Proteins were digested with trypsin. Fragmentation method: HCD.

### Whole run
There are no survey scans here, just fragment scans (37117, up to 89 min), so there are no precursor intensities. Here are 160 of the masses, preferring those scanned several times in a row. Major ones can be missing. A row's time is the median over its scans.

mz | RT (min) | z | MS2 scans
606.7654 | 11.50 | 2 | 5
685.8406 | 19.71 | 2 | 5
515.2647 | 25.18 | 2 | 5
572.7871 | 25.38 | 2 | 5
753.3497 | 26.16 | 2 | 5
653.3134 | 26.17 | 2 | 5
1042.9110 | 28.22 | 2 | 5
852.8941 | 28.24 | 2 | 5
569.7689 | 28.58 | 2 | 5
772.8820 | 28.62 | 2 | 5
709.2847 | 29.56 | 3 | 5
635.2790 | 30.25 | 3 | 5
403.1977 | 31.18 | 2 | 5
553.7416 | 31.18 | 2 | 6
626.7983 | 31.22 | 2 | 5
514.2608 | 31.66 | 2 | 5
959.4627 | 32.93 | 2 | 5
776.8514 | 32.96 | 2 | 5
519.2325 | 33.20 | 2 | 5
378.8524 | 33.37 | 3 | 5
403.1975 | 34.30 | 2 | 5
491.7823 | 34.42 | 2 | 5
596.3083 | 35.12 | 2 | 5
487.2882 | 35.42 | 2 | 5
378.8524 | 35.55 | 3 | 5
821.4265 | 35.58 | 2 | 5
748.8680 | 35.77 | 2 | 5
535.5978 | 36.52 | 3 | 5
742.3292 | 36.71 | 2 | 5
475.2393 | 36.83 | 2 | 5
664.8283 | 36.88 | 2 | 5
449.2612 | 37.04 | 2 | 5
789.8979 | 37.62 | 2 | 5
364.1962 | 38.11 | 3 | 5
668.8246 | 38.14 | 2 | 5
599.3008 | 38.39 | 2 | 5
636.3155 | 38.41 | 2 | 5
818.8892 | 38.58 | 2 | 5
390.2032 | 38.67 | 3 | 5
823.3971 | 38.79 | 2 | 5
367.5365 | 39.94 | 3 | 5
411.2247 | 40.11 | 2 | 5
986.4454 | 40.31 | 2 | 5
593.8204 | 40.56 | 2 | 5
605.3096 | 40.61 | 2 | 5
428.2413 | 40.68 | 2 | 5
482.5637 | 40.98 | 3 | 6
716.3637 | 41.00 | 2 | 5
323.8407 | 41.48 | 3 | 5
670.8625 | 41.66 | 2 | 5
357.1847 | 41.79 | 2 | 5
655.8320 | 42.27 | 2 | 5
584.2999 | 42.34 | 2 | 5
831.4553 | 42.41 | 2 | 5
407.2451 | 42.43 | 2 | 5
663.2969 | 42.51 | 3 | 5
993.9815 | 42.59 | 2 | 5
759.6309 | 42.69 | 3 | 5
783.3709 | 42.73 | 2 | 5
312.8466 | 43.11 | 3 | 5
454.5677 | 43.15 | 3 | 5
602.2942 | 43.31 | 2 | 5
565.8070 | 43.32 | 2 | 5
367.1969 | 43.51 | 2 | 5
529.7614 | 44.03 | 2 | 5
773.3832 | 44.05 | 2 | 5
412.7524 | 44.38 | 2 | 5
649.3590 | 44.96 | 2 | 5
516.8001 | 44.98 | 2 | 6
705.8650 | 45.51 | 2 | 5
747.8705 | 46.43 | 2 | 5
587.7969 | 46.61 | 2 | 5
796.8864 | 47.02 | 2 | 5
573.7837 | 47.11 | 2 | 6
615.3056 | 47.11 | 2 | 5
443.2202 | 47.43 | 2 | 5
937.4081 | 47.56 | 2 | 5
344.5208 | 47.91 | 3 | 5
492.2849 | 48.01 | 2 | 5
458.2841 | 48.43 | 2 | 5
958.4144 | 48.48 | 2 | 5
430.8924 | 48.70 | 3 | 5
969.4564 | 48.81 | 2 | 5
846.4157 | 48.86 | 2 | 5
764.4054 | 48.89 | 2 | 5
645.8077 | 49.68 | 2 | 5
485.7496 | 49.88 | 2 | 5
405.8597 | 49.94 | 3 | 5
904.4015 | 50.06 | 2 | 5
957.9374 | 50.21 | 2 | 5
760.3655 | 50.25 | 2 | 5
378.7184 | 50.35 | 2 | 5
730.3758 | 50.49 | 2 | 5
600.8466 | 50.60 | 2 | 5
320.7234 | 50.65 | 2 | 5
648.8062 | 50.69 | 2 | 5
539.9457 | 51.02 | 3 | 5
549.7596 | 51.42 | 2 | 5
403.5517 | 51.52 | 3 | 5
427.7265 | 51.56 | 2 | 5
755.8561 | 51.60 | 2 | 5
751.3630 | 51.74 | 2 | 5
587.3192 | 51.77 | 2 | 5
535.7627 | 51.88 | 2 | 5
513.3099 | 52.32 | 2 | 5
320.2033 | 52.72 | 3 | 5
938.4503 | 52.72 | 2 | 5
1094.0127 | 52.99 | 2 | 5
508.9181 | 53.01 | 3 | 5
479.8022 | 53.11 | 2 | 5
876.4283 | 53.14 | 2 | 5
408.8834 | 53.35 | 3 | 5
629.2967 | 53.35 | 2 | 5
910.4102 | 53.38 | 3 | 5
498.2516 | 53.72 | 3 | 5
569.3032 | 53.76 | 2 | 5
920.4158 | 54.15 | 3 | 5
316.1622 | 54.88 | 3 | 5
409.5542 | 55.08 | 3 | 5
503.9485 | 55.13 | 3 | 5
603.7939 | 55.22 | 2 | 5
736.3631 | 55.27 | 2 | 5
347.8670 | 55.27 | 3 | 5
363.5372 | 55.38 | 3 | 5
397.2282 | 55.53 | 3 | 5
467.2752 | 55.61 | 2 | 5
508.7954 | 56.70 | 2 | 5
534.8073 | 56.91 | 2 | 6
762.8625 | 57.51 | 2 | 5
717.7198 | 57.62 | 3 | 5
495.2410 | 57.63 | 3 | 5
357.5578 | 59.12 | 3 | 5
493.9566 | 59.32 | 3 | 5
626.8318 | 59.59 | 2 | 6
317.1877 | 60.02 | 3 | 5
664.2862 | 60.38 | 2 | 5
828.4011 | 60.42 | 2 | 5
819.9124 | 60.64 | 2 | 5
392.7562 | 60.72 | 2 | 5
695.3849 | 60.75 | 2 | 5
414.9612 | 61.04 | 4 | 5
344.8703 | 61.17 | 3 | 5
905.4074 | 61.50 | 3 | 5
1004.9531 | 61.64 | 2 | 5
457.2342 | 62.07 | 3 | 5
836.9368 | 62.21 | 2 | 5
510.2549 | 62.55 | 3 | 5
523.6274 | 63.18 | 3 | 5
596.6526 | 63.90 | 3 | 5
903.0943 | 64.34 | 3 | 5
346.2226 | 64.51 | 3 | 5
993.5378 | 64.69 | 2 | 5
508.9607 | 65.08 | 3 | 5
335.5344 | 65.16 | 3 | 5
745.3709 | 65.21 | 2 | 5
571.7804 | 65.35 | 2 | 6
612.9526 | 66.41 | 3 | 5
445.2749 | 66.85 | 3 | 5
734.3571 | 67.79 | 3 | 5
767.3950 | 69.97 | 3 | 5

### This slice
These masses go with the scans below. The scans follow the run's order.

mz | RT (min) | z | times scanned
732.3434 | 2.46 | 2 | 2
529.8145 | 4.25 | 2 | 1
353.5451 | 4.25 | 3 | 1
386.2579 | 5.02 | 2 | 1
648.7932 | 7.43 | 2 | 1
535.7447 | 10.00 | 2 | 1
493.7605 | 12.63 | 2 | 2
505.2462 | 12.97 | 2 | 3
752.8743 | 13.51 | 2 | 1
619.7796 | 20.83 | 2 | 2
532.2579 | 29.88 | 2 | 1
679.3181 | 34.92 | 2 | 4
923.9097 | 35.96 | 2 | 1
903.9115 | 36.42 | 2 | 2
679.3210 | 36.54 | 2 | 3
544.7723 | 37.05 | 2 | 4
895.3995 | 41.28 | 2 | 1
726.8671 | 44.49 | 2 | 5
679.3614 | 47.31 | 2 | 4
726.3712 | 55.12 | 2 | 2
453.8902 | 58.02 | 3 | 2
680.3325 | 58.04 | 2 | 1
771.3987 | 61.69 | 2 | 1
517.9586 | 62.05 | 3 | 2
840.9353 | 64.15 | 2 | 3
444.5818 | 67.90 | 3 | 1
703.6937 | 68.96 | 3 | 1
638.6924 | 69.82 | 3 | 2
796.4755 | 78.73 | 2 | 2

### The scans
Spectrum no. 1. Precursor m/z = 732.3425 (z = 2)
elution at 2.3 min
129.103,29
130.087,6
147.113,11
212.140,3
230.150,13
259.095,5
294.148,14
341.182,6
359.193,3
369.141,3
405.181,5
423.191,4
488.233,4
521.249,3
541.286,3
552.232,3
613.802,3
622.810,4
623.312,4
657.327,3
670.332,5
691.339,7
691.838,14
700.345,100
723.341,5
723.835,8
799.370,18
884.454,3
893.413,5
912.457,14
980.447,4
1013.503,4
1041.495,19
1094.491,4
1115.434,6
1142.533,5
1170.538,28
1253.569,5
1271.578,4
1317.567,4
Matched peaks: [(129.103, "y1-H2O"), (130.087, "y1-NH3"), (147.113, "y1"), (230.150, "y2-CH4SO"), (294.148, "y2"), (359.193, "y3-CH4SO"), (405.181, "y3-H2O"), (423.191, "y3"), (488.233, "y4-CH4SO"), (521.249, "b8^2"), (541.286, "b4"), (552.232, "y4"), (670.332, "b5"), (700.345, "precursor-CH4SO^2"), (723.341, "precursor-H2O^2"), (723.835, "precursor-NH3^2"), (799.370, "b6"), (884.454, "a7"), (912.457, "b7"), (1013.503, "a8"), (1041.495, "b8"), (1170.538, "b9"), (1253.569, "b10-CH4SO"), (1317.567, "b10")]
Sequence: RQQQEEIEEM[Oxidation]K 99%

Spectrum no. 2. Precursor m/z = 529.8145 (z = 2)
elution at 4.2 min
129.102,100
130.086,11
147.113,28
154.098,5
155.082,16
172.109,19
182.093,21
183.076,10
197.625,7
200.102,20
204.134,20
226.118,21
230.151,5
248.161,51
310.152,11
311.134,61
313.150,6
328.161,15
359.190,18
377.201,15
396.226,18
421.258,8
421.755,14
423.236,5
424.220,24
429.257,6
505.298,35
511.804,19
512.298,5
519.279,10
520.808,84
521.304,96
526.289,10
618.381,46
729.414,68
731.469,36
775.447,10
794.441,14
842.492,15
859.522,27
Matched peaks: [(129.102, "y1-H2O"), (130.086, "y1-NH3"), (147.113, "y1"), (172.109, "a2"), (182.093, "b2-H2O"), (183.076, "b2-NH3"), (200.102, "b2"), (230.151, "y2-H2O"), (248.161, "y2"), (310.152, "b3-H2O"), (311.134, "b3-NH3"), (328.161, "b3"), (359.190, "y3-H2O"), (377.201, "y3"), (421.258, "y7-H2O^2"), (421.755, "y7-NH3^2"), (423.236, "b4-H2O"), (424.220, "b4-NH3"), (505.298, "y4"), (520.808, "precursor-H2O^2"), (521.304, "precursor-NH3^2"), (618.381, "y5"), (731.469, "y6"), (794.441, "b7-NH3"), (842.492, "y7-NH3"), (859.522, "y7")]
Sequence: QAQIIKETK 99%

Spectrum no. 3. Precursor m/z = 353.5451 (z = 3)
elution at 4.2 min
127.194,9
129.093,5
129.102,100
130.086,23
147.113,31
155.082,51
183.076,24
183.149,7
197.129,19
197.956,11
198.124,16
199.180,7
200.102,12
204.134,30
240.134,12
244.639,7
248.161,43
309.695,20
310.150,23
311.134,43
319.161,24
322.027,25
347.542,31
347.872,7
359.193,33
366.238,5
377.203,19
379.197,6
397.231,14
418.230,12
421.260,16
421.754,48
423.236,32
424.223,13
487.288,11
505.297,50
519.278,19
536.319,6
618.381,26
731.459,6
Same neutral mass as scan 2, at another charge and at about the same time. Recurring here: that scan's b2, y1, y2, y3, y4, y5 and y6.
Matched peaks: [(129.102, "y1-H2O"), (130.086, "y1-NH3"), (147.113, "y1"), (183.076, "b2-NH3"), (200.102, "b2"), (244.639, "y4-NH3^2"), (248.161, "y2"), (309.695, "y5^2"), (310.150, "b3-H2O"), (311.134, "b3-NH3"), (347.542, "precursor-H2O^3"), (347.872, "precursor-NH3^3"), (359.193, "y3-H2O"), (366.238, "y6^2"), (377.203, "y3"), (397.231, "b7-H2O^2"), (421.260, "y7-H2O^2"), (421.754, "y7-NH3^2"), (423.236, "b4-H2O"), (424.223, "b4-NH3"), (487.288, "y4-H2O"), (505.297, "y4"), (536.319, "b5-H2O"), (618.381, "y5"), (731.459, "y6")]
Sequence: QAQIIKETK 99%

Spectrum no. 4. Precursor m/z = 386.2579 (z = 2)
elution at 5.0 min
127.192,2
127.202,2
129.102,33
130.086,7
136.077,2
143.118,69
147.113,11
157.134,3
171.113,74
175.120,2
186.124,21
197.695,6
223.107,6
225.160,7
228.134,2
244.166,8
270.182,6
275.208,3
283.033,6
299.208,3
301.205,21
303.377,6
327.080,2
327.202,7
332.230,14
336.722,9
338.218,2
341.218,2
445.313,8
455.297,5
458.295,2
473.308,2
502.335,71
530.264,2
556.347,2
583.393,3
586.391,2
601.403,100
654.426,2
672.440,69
Matched peaks: [(129.102, "y1-H2O"), (130.086, "y1-NH3"), (143.118, "a2"), (147.113, "y1"), (171.113, "b2"), (186.124, "GK internal"), (228.134, "AVG internal"), (270.182, "b3"), (275.208, "y2"), (299.208, "a4"), (301.205, "y6^2"), (327.202, "b4"), (332.230, "y3"), (336.722, "y7^2"), (341.218, "AVGI internal"), (445.313, "y4"), (502.335, "y5"), (601.403, "y6"), (672.440, "y7")]
Sequence: VAVGIGKK 99%

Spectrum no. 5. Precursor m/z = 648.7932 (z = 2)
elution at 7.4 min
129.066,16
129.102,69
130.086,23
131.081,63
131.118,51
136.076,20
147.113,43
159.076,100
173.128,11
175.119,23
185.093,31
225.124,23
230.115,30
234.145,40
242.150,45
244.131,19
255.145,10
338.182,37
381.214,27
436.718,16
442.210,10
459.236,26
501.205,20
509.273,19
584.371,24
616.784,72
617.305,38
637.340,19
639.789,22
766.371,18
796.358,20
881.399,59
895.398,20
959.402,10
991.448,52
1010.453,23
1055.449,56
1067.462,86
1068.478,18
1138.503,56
Matched peaks: [(129.066, "AG internal"), (129.102, "y1-H2O"), (130.086, "y1-NH3"), (131.081, "a2"), (147.113, "y1"), (159.076, "b2"), (230.115, "b3"), (234.145, "y2"), (381.214, "y3"), (509.273, "y4"), (637.340, "y5"), (639.789, "precursor-H2O^2"), (766.371, "y6"), (881.399, "y7"), (1010.453, "y8"), (1067.462, "y9"), (1138.503, "y10")]
Sequence: SAAGEDEQQFSK 90%

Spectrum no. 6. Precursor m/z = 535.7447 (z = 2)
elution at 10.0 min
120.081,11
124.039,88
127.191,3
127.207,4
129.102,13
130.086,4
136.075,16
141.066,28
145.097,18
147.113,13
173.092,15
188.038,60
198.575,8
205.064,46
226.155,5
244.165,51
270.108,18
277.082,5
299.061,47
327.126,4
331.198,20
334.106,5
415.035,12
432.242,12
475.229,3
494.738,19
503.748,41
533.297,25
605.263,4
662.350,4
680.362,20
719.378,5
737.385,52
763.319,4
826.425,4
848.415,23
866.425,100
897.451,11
Matched peaks: [(120.081, "Imm-F"), (129.102, "y1-H2O"), (130.086, "y1-NH3"), (141.066, "b2-CH4SO"), (147.113, "y1"), (205.064, "b2"), (226.155, "y2-H2O"), (244.165, "y2"), (270.108, "b3-CH4SO"), (331.198, "y3"), (334.106, "b3"), (432.242, "y4"), (503.748, "precursor-CH4SO^2"), (533.297, "y5"), (662.350, "y6-H2O"), (680.362, "y6"), (719.378, "y7-H2O"), (737.385, "y7"), (848.415, "y8-H2O"), (866.425, "y8")]
Sequence: GM[Oxidation]EGFTTSPK 99%

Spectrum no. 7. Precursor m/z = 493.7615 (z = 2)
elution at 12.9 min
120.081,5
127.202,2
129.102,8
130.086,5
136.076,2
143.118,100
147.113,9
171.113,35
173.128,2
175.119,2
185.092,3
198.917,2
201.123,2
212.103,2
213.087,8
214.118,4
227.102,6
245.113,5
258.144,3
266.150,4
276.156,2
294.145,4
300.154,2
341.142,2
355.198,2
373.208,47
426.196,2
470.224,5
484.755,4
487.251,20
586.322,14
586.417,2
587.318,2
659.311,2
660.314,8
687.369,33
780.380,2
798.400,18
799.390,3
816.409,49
Matched peaks: [(129.102, "y1-H2O"), (130.086, "y1-NH3"), (143.118, "a2"), (147.113, "y1"), (171.113, "b2"), (173.128, "TV-CO internal"), (201.123, "TV internal"), (212.103, "NP internal"), (214.118, "VN internal"), (227.102, "PE internal"), (258.144, "y2-H2O"), (276.156, "y2"), (300.154, "b3"), (355.198, "y3-H2O"), (373.208, "y3"), (470.224, "y4-NH3"), (484.755, "precursor-H2O^2"), (487.251, "y4"), (586.322, "y5"), (687.369, "y6"), (798.400, "y7-H2O"), (799.390, "y7-NH3"), (816.409, "y7")]
Sequence: GLETVNPEK 99%

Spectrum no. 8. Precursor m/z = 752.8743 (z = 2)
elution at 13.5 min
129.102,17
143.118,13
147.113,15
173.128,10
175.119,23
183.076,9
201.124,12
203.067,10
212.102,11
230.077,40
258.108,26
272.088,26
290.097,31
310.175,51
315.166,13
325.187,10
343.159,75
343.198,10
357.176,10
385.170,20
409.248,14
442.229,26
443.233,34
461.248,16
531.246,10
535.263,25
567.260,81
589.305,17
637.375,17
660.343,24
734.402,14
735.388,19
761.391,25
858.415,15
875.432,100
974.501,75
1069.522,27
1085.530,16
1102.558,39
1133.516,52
Matched peaks: [(173.128, "SL-CO internal"), (175.119, "y1"), (201.124, "SL internal"), (203.067, "b2"), (272.088, "b3-H2O"), (290.097, "b3"), (315.166, "VNT internal"), (385.170, "b4-H2O"), (443.233, "y4-H2O"), (461.248, "y4"), (531.246, "b5"), (589.305, "y5"), (660.343, "y6"), (761.391, "y7"), (858.415, "y8-NH3"), (875.432, "y8"), (974.501, "y9"), (1085.530, "y10-NH3"), (1102.558, "y10")]
Sequence: SDSLQVNTAQSQAR 99%

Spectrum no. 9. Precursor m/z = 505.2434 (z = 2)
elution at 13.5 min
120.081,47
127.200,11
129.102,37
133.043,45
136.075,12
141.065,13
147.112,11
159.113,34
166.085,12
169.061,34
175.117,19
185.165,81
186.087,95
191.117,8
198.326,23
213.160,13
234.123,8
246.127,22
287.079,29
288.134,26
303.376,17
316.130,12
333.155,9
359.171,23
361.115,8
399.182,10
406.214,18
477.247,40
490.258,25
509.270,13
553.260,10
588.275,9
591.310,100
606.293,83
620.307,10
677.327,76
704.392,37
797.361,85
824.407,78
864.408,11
Matched peaks: [(120.081, "Imm-F"), (129.102, "y1-H2O"), (133.043, "Imm-C(cam)"), (147.112, "y1"), (169.061, "b2-NH3"), (186.087, "b2"), (316.130, "b3-NH3"), (333.155, "b3"), (361.115, "EAC[Carbamidomethyl] internal"), (406.214, "y3"), (477.247, "y4"), (588.275, "y5-H2O"), (606.293, "y5"), (677.327, "y6"), (824.407, "y7")]
Sequence: ANFAEAC[Carbamidomethyl]VK 99%

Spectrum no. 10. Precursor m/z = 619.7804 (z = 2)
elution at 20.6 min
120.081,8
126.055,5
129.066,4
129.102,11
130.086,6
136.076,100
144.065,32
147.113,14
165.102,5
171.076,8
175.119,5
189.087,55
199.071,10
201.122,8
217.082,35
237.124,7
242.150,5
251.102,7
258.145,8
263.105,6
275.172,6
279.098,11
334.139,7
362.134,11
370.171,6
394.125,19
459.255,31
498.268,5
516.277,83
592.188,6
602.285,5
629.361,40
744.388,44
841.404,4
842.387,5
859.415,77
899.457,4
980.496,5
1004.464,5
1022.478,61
Matched peaks: [(129.102, "y1-H2O"), (130.086, "y1-NH3"), (136.076, "Imm-Y"), (147.113, "y1"), (189.087, "a2"), (199.071, "b2-H2O"), (217.082, "b2"), (251.102, "YD-CO internal"), (258.145, "y2-NH3"), (275.172, "y2"), (279.098, "YD internal"), (362.134, "b3-H2O"), (370.171, "GPSQ internal"), (394.125, "YDD internal"), (459.255, "y4"), (498.268, "y5-H2O"), (516.277, "y5"), (592.188, "b5-H2O"), (629.361, "y6"), (744.388, "y7"), (841.404, "y8-H2O"), (842.387, "y8-NH3"), (859.415, "y8"), (1004.464, "y9-H2O"), (1022.478, "y9")]
Sequence: DTYDDLGPSQK 99%

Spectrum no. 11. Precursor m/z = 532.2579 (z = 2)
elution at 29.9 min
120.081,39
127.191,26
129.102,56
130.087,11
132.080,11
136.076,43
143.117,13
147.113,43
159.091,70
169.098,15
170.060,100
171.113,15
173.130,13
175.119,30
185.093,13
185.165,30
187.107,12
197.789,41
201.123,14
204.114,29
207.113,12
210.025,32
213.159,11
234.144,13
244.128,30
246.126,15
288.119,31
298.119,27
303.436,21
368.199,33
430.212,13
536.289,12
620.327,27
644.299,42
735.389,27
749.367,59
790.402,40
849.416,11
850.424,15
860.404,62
Matched peaks: [(129.102, "y1-H2O"), (130.087, "y1-NH3"), (147.113, "y1"), (159.091, "Imm-W"), (234.144, "y2"), (298.119, "b2-NH3"), (430.212, "y8-H2O^2"), (620.327, "y6"), (644.299, "b5"), (749.367, "y7"), (860.404, "y8-NH3")]
Sequence: WQELSDASK 99%

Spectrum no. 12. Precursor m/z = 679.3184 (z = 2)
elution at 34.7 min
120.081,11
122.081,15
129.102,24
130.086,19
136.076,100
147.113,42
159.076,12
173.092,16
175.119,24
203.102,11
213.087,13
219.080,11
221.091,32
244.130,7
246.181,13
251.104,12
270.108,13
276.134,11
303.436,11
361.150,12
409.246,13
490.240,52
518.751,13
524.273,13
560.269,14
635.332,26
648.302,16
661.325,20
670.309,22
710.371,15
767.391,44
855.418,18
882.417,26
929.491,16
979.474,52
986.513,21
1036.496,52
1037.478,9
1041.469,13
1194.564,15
Matched peaks: [(129.102, "y1-H2O"), (130.086, "y1-NH3"), (136.076, "Imm-Y"), (147.113, "y1"), (159.076, "GT internal"), (213.087, "PD internal"), (221.091, "b2"), (244.130, "GSV internal"), (246.181, "y2"), (270.108, "GPD internal"), (361.150, "b4-H2O"), (409.246, "y3"), (490.240, "y9^2"), (518.751, "y10^2"), (524.273, "y4"), (560.269, "y11-H2O^2"), (670.309, "precursor-H2O^2"), (710.371, "y6"), (767.391, "y7"), (882.417, "y8"), (979.474, "y9"), (1036.496, "y10"), (1194.564, "y12")]
Sequence: YGTGPDGSVDYVK 99%

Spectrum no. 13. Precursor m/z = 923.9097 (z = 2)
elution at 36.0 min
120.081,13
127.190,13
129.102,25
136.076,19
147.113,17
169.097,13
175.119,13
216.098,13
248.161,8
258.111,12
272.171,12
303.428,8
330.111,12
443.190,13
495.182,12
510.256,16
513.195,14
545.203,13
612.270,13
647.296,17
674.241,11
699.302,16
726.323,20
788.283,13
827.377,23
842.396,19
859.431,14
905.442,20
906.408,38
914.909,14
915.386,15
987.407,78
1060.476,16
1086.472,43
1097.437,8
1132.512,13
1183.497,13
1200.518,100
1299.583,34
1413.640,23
Matched peaks: [(120.081, "Imm-F"), (129.102, "y1-H2O"), (147.113, "y1"), (216.098, "TN internal"), (248.161, "y2"), (258.111, "b3-H2O"), (510.256, "y4"), (647.296, "b7"), (726.323, "y6"), (827.377, "y7"), (842.396, "b9-H2O"), (914.909, "precursor-H2O^2"), (915.386, "precursor-NH3^2"), (987.407, "y8"), (1086.472, "y9"), (1183.497, "y10-NH3"), (1200.518, "y10"), (1299.583, "y11"), (1413.640, "y12")]
Sequence: SSTGTNVNVC[Carbamidomethyl]TTDDFTK 99%

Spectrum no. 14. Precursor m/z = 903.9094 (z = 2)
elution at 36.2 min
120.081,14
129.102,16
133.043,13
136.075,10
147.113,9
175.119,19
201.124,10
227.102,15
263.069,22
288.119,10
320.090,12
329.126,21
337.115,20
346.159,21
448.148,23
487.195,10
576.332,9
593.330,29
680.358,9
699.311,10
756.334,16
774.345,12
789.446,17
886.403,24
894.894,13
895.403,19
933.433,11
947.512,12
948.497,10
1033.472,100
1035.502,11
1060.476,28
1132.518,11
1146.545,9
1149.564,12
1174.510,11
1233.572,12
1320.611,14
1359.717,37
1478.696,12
Matched peaks: [(133.043, "a1"), (175.119, "y1"), (329.126, "b3"), (487.195, "b5"), (756.334, "b8-H2O"), (774.345, "b8"), (894.894, "precursor-H2O^2"), (895.403, "precursor-NH3^2"), (1033.472, "y10"), (1146.545, "y11"), (1233.572, "y12"), (1320.611, "y13"), (1478.696, "y15")]
Sequence: C[Carbamidomethyl]PAGTSSLPGASSAVEC[Carbamidomethyl]R 90%

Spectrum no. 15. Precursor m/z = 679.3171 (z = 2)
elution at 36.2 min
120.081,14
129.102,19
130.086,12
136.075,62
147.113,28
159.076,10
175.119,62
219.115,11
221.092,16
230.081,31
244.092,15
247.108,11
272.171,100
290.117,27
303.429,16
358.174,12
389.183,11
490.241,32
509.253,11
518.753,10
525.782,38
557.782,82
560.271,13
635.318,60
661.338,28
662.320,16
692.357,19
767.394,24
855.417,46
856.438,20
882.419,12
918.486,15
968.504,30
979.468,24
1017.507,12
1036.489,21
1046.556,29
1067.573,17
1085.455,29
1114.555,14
Same precursor as scan 12. The peaks in common include that scan's b2, y1, y7, y8, y9, y9^2, y10 and y10^2.
Matched peaks: [(129.102, "y1-H2O"), (130.086, "y1-NH3"), (136.075, "Imm-Y"), (147.113, "y1"), (221.092, "b2"), (490.241, "y9^2"), (518.753, "y10^2"), (560.271, "y11-H2O^2"), (692.357, "y6-H2O"), (767.394, "y7"), (882.419, "y8"), (979.468, "y9"), (1036.489, "y10")]
Sequence: YGTGPDGSVDYVK 99%

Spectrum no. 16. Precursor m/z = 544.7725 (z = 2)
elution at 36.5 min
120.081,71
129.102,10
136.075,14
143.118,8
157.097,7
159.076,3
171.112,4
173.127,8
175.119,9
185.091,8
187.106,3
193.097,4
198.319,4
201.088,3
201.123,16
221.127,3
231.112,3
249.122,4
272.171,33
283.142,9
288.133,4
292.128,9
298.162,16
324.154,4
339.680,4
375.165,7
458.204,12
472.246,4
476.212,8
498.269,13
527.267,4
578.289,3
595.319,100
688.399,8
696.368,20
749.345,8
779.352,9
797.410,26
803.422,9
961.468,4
Matched peaks: [(120.081, "Imm-F"), (175.119, "y1"), (221.127, "FT-CO internal"), (231.112, "FT-H2O internal"), (249.122, "FT internal"), (272.171, "y2"), (292.128, "b3"), (298.162, "y5^2"), (324.154, "PPE internal"), (339.680, "y6-H2O^2"), (375.165, "b4-H2O"), (476.212, "b5-H2O"), (498.269, "y4"), (578.289, "y5-NH3"), (595.319, "y5"), (696.368, "y6"), (797.410, "y7")]
Sequence: SGFTTPPEPR 99%

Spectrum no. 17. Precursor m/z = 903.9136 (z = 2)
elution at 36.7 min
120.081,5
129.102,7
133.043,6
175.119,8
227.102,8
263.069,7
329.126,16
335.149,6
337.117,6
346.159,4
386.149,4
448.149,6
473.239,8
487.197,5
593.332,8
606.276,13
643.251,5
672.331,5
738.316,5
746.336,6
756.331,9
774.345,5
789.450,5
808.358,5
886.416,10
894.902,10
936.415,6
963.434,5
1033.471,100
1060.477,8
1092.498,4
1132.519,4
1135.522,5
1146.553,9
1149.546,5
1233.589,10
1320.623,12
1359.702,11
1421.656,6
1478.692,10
Same precursor as scan 14 and at about the same time. Shared peaks include scan 14's b5, b8, y1, y10, y11, y12, y13 and y15.
Matched peaks: [(133.043, "a1"), (175.119, "y1"), (329.126, "b3"), (335.149, "y2"), (386.149, "b4"), (487.197, "b5"), (643.251, "b7-H2O"), (756.331, "b8-H2O"), (774.345, "b8"), (808.358, "y7"), (894.902, "precursor-H2O^2"), (936.415, "y9"), (1033.471, "y10"), (1146.553, "y11"), (1233.589, "y12"), (1320.623, "y13"), (1421.656, "y14"), (1478.692, "y15")]
Sequence: C[Carbamidomethyl]PAGTSSLPGASSAVEC[Carbamidomethyl]R 99%

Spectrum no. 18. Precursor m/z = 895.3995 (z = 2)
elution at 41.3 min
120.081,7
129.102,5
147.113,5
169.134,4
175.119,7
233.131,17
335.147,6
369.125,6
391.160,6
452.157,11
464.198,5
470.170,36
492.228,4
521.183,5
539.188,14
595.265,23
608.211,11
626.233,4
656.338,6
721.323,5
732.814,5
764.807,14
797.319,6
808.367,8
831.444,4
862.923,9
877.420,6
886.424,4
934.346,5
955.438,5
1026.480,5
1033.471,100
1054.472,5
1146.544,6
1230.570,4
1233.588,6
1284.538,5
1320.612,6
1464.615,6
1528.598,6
Relative to scan 14, this peptide measures about 17.02 Da lighter. Shared peaks include scan 14's y1, y10, y11, y12 and y13. Shifted by that mass: scan 14's b5 to 470.170.
Matched peaks: [(175.119, "y1"), (335.147, "y2"), (369.125, "b4"), (452.157, "b5-H2O"), (464.198, "y3"), (470.170, "b5"), (539.188, "b6-H2O"), (626.233, "b7-H2O"), (721.323, "y6"), (808.367, "y7"), (1033.471, "y10"), (1146.544, "y11"), (1233.588, "y12"), (1320.612, "y13")]
Sequence: C[Pyro-carbamidomethyl]PAGTSSLPGASSAVEC[Carbamidomethyl]R 70%

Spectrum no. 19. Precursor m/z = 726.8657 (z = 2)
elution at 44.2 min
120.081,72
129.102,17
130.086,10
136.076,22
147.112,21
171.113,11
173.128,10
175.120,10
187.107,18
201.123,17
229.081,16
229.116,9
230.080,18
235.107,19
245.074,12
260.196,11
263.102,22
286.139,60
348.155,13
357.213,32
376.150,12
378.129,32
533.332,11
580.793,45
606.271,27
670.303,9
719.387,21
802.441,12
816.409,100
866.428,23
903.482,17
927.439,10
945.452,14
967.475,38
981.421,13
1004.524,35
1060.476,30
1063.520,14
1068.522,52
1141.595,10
Matched peaks: [(129.102, "y1-H2O"), (130.086, "y1-NH3"), (147.112, "y1"), (171.113, "b2"), (260.196, "y2"), (286.139, "b3"), (533.332, "y5"), (719.387, "y7"), (866.428, "y8"), (903.482, "y9-CH4SO"), (967.475, "y9"), (1004.524, "y10-CH4SO"), (1068.522, "y10")]
Sequence: IGDVTTM[Oxidation]ADSSVLK 99%

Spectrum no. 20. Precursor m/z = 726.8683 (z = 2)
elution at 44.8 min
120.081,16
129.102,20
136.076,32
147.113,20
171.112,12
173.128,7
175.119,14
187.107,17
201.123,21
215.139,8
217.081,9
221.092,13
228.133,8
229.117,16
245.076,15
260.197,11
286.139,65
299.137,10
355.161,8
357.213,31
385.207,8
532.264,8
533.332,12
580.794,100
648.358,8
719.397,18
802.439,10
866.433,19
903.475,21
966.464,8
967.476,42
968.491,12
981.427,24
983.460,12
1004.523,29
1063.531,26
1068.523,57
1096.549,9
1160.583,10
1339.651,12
The same precursor as scan 19. Shared peaks include scan 19's b3, y1, y2, y5, y7, y8, y9 and y10.
Matched peaks: [(129.102, "y1-H2O"), (147.113, "y1"), (171.112, "b2"), (260.197, "y2"), (286.139, "b3"), (357.213, "a4"), (385.207, "b4"), (533.332, "y5"), (648.358, "y6"), (719.397, "y7"), (866.433, "y8"), (903.475, "y9-CH4SO"), (967.476, "y9"), (1004.523, "y10-CH4SO"), (1068.523, "y10"), (1339.651, "y13")]
Sequence: IGDVTTM[Oxidation]ADSSVLK 99%

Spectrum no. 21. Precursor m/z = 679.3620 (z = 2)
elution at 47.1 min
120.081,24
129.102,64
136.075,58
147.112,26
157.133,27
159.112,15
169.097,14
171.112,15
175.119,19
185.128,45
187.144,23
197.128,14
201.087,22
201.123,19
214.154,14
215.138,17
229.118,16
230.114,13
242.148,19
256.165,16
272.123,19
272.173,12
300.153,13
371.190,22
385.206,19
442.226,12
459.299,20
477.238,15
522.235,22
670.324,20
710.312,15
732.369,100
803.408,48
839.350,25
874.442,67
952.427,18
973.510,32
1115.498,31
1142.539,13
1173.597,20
Matched peaks: [(129.102, "y1-H2O"), (147.112, "y1"), (157.133, "a2"), (169.097, "AP internal"), (171.112, "VA internal"), (185.128, "b2"), (201.087, "AE internal"), (201.123, "LS internal"), (229.118, "EV internal"), (242.148, "VAA internal"), (256.165, "b3"), (272.123, "AAE internal"), (300.153, "AEV internal"), (371.190, "AAEV internal"), (385.206, "b4"), (522.235, "y4"), (732.369, "y6"), (803.408, "y7"), (874.442, "y8"), (973.510, "y9"), (1173.597, "y11")]
Sequence: IAAEVAAPLSQC[Carbamidomethyl]K 99%

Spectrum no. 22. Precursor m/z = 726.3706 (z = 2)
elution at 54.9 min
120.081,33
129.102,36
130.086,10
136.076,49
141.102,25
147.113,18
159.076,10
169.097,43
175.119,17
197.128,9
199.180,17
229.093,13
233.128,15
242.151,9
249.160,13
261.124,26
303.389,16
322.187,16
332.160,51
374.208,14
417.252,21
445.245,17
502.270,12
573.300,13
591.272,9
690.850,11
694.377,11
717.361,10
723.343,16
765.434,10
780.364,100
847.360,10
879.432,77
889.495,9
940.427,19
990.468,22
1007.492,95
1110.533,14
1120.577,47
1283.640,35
Matched peaks: [(120.081, "Imm-F"), (136.076, "Imm-Y"), (141.102, "a2"), (169.097, "b2"), (175.119, "y1"), (229.093, "GGN internal"), (233.128, "PY-CO internal"), (242.151, "IQ internal"), (261.124, "PY internal"), (322.187, "y2"), (332.160, "b3"), (374.208, "PYI internal"), (417.252, "a4"), (445.245, "b4"), (502.270, "PYIQ internal"), (573.300, "b5"), (690.850, "y12^2"), (717.361, "precursor-H2O^2"), (723.343, "y6"), (780.364, "y7"), (879.432, "y8"), (990.468, "y9-NH3"), (1007.492, "y9"), (1120.577, "y10"), (1283.640, "y11")]
Sequence: APYIQVGGNTEFR 99%

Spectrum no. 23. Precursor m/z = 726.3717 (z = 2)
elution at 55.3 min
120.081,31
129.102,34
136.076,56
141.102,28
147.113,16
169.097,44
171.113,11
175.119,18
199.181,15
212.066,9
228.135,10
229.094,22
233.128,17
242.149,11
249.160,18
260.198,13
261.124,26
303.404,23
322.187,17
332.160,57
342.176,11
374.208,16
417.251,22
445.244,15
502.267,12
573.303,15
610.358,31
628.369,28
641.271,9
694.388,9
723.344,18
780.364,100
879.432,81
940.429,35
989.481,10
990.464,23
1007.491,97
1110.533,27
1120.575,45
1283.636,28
Same precursor as scan 22 and at about the same time. The peaks in common include scan 22's y1, y2, y6, y7, y8, y9, y10 and y11.
Matched peaks: [(120.081, "Imm-F"), (136.076, "Imm-Y"), (141.102, "a2"), (169.097, "b2"), (175.119, "y1"), (228.135, "QV internal"), (229.094, "GGN internal"), (233.128, "PY-CO internal"), (242.149, "IQ internal"), (261.124, "PY internal"), (322.187, "y2"), (332.160, "b3"), (342.176, "QVGG internal"), (374.208, "PYI internal"), (417.251, "a4"), (445.244, "b4"), (502.267, "PYIQ internal"), (573.303, "b5"), (723.344, "y6"), (780.364, "y7"), (879.432, "y8"), (989.481, "y9-H2O"), (990.464, "y9-NH3"), (1007.491, "y9"), (1120.575, "y10"), (1283.636, "y11")]
Sequence: APYIQVGGNTEFR 99%

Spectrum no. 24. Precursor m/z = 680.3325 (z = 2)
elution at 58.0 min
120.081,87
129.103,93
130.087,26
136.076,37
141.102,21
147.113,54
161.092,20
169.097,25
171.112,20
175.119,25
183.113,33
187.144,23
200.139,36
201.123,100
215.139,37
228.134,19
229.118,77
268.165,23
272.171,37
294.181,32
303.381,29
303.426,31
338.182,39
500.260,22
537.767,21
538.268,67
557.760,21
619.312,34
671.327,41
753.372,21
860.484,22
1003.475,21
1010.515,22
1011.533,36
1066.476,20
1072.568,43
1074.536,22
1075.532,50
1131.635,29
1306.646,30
Matched peaks: [(120.081, "Imm-F"), (129.103, "y1-H2O"), (130.087, "y1-NH3"), (147.113, "y1"), (201.123, "a2"), (229.118, "b2"), (294.181, "y2"), (557.760, "y9-NH3^2"), (671.327, "precursor-H2O^2"), (1003.475, "y8"), (1066.476, "b9")]
Sequence: EVQNHESELFK 90%

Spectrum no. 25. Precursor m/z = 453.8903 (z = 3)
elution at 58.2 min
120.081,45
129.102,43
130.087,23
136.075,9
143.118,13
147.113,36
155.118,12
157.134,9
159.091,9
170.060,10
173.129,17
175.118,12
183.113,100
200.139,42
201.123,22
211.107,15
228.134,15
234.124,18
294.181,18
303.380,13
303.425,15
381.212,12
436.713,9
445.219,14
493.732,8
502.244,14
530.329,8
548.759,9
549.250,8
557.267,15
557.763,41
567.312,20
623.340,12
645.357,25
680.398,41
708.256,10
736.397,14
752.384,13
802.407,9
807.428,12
Matched peaks: [(120.081, "Imm-F"), (129.102, "y1-H2O"), (130.087, "y1-NH3"), (147.113, "y1"), (201.123, "a2"), (211.107, "b2-H2O"), (294.181, "y2"), (436.713, "y7-NH3^2"), (445.219, "y7^2"), (493.732, "y8-NH3^2"), (502.244, "y8^2"), (557.267, "y9-H2O^2"), (557.763, "y9-NH3^2"), (623.340, "y5"), (752.384, "y6")]
Sequence: EVQNHESELFK 99%

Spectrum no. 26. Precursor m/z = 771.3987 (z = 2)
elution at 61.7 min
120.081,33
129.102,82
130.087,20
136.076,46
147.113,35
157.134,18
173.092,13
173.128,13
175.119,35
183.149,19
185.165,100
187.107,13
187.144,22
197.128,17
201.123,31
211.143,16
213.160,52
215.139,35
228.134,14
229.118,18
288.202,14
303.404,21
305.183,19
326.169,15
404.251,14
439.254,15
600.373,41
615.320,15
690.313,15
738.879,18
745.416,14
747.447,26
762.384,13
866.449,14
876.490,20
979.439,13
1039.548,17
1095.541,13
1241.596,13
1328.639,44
Matched peaks: [(120.081, "Imm-F"), (129.102, "y1-H2O"), (130.087, "y1-NH3"), (136.076, "Imm-Y"), (147.113, "y1"), (185.165, "a2"), (187.107, "VS internal"), (197.128, "PV internal"), (201.123, "y2-NH3"), (213.160, "b2"), (305.183, "y3"), (404.251, "y4"), (600.373, "y6"), (747.447, "y7"), (762.384, "precursor-NH3^2"), (876.490, "y8"), (1039.548, "y9"), (1241.596, "y11"), (1328.639, "y12")]
Sequence: VISSDYEFPVVSAK with an M+1 precursor 99%

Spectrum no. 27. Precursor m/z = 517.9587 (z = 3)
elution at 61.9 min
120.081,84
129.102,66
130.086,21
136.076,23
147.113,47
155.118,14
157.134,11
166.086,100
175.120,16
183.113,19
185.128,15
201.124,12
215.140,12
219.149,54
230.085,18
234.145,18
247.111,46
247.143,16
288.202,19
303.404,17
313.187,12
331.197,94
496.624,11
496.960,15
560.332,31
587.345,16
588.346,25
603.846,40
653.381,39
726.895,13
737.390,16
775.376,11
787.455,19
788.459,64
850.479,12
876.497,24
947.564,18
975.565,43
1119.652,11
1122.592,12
Matched peaks: [(129.102, "y1-H2O"), (130.086, "y1-NH3"), (147.113, "y1"), (183.113, "b2-CH4SO"), (234.145, "y2"), (247.111, "b2"), (313.187, "y3-H2O"), (331.197, "y3"), (496.624, "precursor-CH4SO^3"), (496.960, "precursor-CH4SO^3 13C"), (560.332, "y10^2"), (603.846, "y11^2"), (653.381, "y12^2"), (726.895, "y13^2"), (1119.652, "y10")]
Sequence: VM[Oxidation]VSPPRVEPIPSK 99%

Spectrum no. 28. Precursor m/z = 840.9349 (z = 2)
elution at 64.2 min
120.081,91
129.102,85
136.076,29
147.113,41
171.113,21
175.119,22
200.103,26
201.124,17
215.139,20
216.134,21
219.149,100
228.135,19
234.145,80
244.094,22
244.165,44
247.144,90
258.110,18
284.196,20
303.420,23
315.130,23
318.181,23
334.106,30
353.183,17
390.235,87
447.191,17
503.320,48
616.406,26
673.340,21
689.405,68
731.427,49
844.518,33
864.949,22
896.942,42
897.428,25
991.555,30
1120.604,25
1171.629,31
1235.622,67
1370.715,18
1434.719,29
Matched peaks: [(120.081, "Imm-F"), (129.102, "y1-H2O"), (147.113, "y1"), (171.113, "IG internal"), (200.103, "AQ internal"), (216.134, "y2-H2O"), (219.149, "a2"), (234.145, "y2"), (244.094, "QD internal"), (247.144, "b2"), (284.196, "IIG internal"), (315.130, "AQD internal"), (318.181, "b3"), (390.235, "y4"), (503.320, "y5"), (616.406, "y6"), (673.340, "y12-H2O^2"), (731.427, "y7"), (844.518, "y8"), (991.555, "y9"), (1120.604, "y10"), (1171.629, "y11-CH4SO"), (1235.622, "y11"), (1370.715, "y13-CH4SO"), (1434.719, "y13")]
Sequence: VFAQDEM[Oxidation]IDIIGVSK 99%

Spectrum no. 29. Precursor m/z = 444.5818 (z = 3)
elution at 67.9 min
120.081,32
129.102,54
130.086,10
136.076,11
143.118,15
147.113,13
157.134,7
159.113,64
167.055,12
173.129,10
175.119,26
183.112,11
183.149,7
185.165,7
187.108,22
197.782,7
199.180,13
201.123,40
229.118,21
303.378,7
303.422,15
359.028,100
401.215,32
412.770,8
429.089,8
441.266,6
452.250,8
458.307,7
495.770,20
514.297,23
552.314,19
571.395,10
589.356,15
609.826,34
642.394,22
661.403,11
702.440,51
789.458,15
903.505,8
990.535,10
Matched peaks: [(120.081, "Imm-F"), (175.119, "y1"), (201.123, "a2"), (229.118, "b2"), (401.215, "y3"), (452.250, "y7^2"), (495.770, "y8^2"), (514.297, "y4"), (552.314, "y9^2"), (609.826, "y10^2"), (642.394, "y5"), (789.458, "y6"), (903.505, "y7"), (990.535, "y8")]
Sequence: IDLSNFKLPER 99%

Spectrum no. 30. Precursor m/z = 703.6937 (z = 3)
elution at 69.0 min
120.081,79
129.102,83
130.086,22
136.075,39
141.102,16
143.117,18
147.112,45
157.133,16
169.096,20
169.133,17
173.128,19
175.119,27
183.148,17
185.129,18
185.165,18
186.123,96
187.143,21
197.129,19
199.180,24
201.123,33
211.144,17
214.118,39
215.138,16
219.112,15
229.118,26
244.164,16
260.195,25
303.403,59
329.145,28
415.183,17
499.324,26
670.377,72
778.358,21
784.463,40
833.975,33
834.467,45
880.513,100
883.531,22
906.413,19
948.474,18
Matched peaks: [(129.102, "y1-H2O"), (130.086, "y1-NH3"), (147.112, "y1"), (186.123, "a2"), (187.143, "y3^2"), (214.118, "b2"), (260.195, "y2"), (329.145, "b3"), (948.474, "y16^2")]
Sequence: NVDLLADM[Oxidation]IQEHDEPILK 90%

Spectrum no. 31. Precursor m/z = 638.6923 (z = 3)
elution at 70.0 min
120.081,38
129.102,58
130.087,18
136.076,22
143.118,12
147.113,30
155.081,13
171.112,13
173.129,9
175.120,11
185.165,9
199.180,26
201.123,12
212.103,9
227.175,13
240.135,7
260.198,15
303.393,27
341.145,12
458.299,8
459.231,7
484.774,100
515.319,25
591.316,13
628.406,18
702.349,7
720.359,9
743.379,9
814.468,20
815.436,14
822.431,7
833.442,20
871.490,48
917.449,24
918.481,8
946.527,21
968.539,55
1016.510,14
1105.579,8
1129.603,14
Matched peaks: [(120.081, "Imm-F"), (129.102, "y1-H2O"), (130.087, "y1-NH3"), (143.118, "LG-CO internal"), (147.113, "y1"), (155.081, "PG internal"), (171.112, "LG internal"), (173.129, "SL-CO internal"), (199.180, "a2"), (201.123, "SL internal"), (212.103, "PGG internal"), (227.175, "b2"), (260.198, "y2"), (341.145, "PGGE internal"), (458.299, "y4"), (484.774, "y10^2"), (515.319, "y5"), (628.406, "y6"), (814.468, "y8"), (815.436, "b7-H2O"), (833.442, "b7"), (871.490, "y9"), (946.527, "b8"), (968.539, "y10")]
Sequence: ILEKDFSLPGGELGPTLK 99%

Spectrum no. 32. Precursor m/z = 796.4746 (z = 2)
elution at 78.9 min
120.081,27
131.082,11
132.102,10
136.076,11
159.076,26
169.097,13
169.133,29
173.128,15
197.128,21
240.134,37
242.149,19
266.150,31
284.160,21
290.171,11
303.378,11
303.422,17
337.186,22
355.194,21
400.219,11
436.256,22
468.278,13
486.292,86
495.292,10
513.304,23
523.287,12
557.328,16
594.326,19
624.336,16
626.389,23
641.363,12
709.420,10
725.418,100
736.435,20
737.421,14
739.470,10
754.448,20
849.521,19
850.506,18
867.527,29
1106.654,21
Matched peaks: [(131.082, "TG-CO internal"), (132.102, "y1"), (159.076, "TG internal"), (169.097, "PA internal"), (169.133, "PV-CO internal"), (197.128, "PV internal"), (240.134, "PAA internal"), (242.149, "b2"), (266.150, "PVS-H2O internal"), (284.160, "PVS internal"), (290.171, "y3"), (337.186, "PAAP internal"), (355.194, "APVS internal"), (400.219, "b4"), (436.256, "PAAPV internal"), (468.278, "y5-H2O"), (486.292, "y5"), (495.292, "b5-H2O"), (513.304, "b5"), (523.287, "PAAPVS internal"), (557.328, "y6"), (624.336, "b6-NH3"), (641.363, "b6"), (725.418, "y8"), (736.435, "b7-H2O"), (737.421, "b7-NH3"), (754.448, "b7"), (849.521, "b8-H2O"), (850.506, "b8-NH3"), (867.527, "b8"), (1106.654, "b11")]
Sequence: LQTGLQLIPAAPVSAL 99%

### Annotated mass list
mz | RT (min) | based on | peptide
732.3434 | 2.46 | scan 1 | RQQQEEIEEM[Oxidation]K
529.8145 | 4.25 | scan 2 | QAQIIKETK
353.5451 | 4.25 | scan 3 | QAQIIKETK
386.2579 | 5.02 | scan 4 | VAVGIGKK
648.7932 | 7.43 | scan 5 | SAAGEDEQQFSK
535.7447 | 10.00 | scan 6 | GM[Oxidation]EGFTTSPK
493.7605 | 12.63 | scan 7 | GLETVNPEK
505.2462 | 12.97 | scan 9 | ANFAEAC[Carbamidomethyl]VK
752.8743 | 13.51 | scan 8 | SDSLQVNTAQSQAR
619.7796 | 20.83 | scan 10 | DTYDDLGPSQK
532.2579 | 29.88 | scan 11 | WQELSDASK
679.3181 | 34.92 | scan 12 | YGTGPDGSVDYVK
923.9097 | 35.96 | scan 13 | SSTGTNVNVC[Carbamidomethyl]TTDDFTK
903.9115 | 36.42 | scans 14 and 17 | C[Carbamidomethyl]PAGTSSLPGASSAVEC[Carbamidomethyl]R
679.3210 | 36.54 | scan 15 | YGTGPDGSVDYVK
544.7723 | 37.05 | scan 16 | SGFTTPPEPR
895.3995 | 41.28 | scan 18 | C[Pyro-carbamidomethyl]PAGTSSLPGASSAVEC[Carbamidomethyl]R (uncertain)
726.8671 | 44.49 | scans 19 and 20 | IGDVTTM[Oxidation]ADSSVLK
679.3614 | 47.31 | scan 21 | IAAEVAAPLSQC[Carbamidomethyl]K
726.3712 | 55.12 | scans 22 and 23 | APYIQVGGNTEFR
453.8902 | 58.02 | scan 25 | EVQNHESELFK
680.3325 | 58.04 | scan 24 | EVQNHESELFK
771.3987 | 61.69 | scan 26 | VISSDYEFPVVSAK with an M+1 precursor
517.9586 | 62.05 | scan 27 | VM[Oxidation]VSPPRVEPIPSK
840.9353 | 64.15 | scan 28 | VFAQDEM[Oxidation]IDIIGVSK
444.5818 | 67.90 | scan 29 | IDLSNFKLPER
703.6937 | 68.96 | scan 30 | NVDLLADM[Oxidation]IQEHDEPILK
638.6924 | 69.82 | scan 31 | ILEKDFSLPGGELGPTLK
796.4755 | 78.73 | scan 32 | LQTGLQLIPAAPVSAL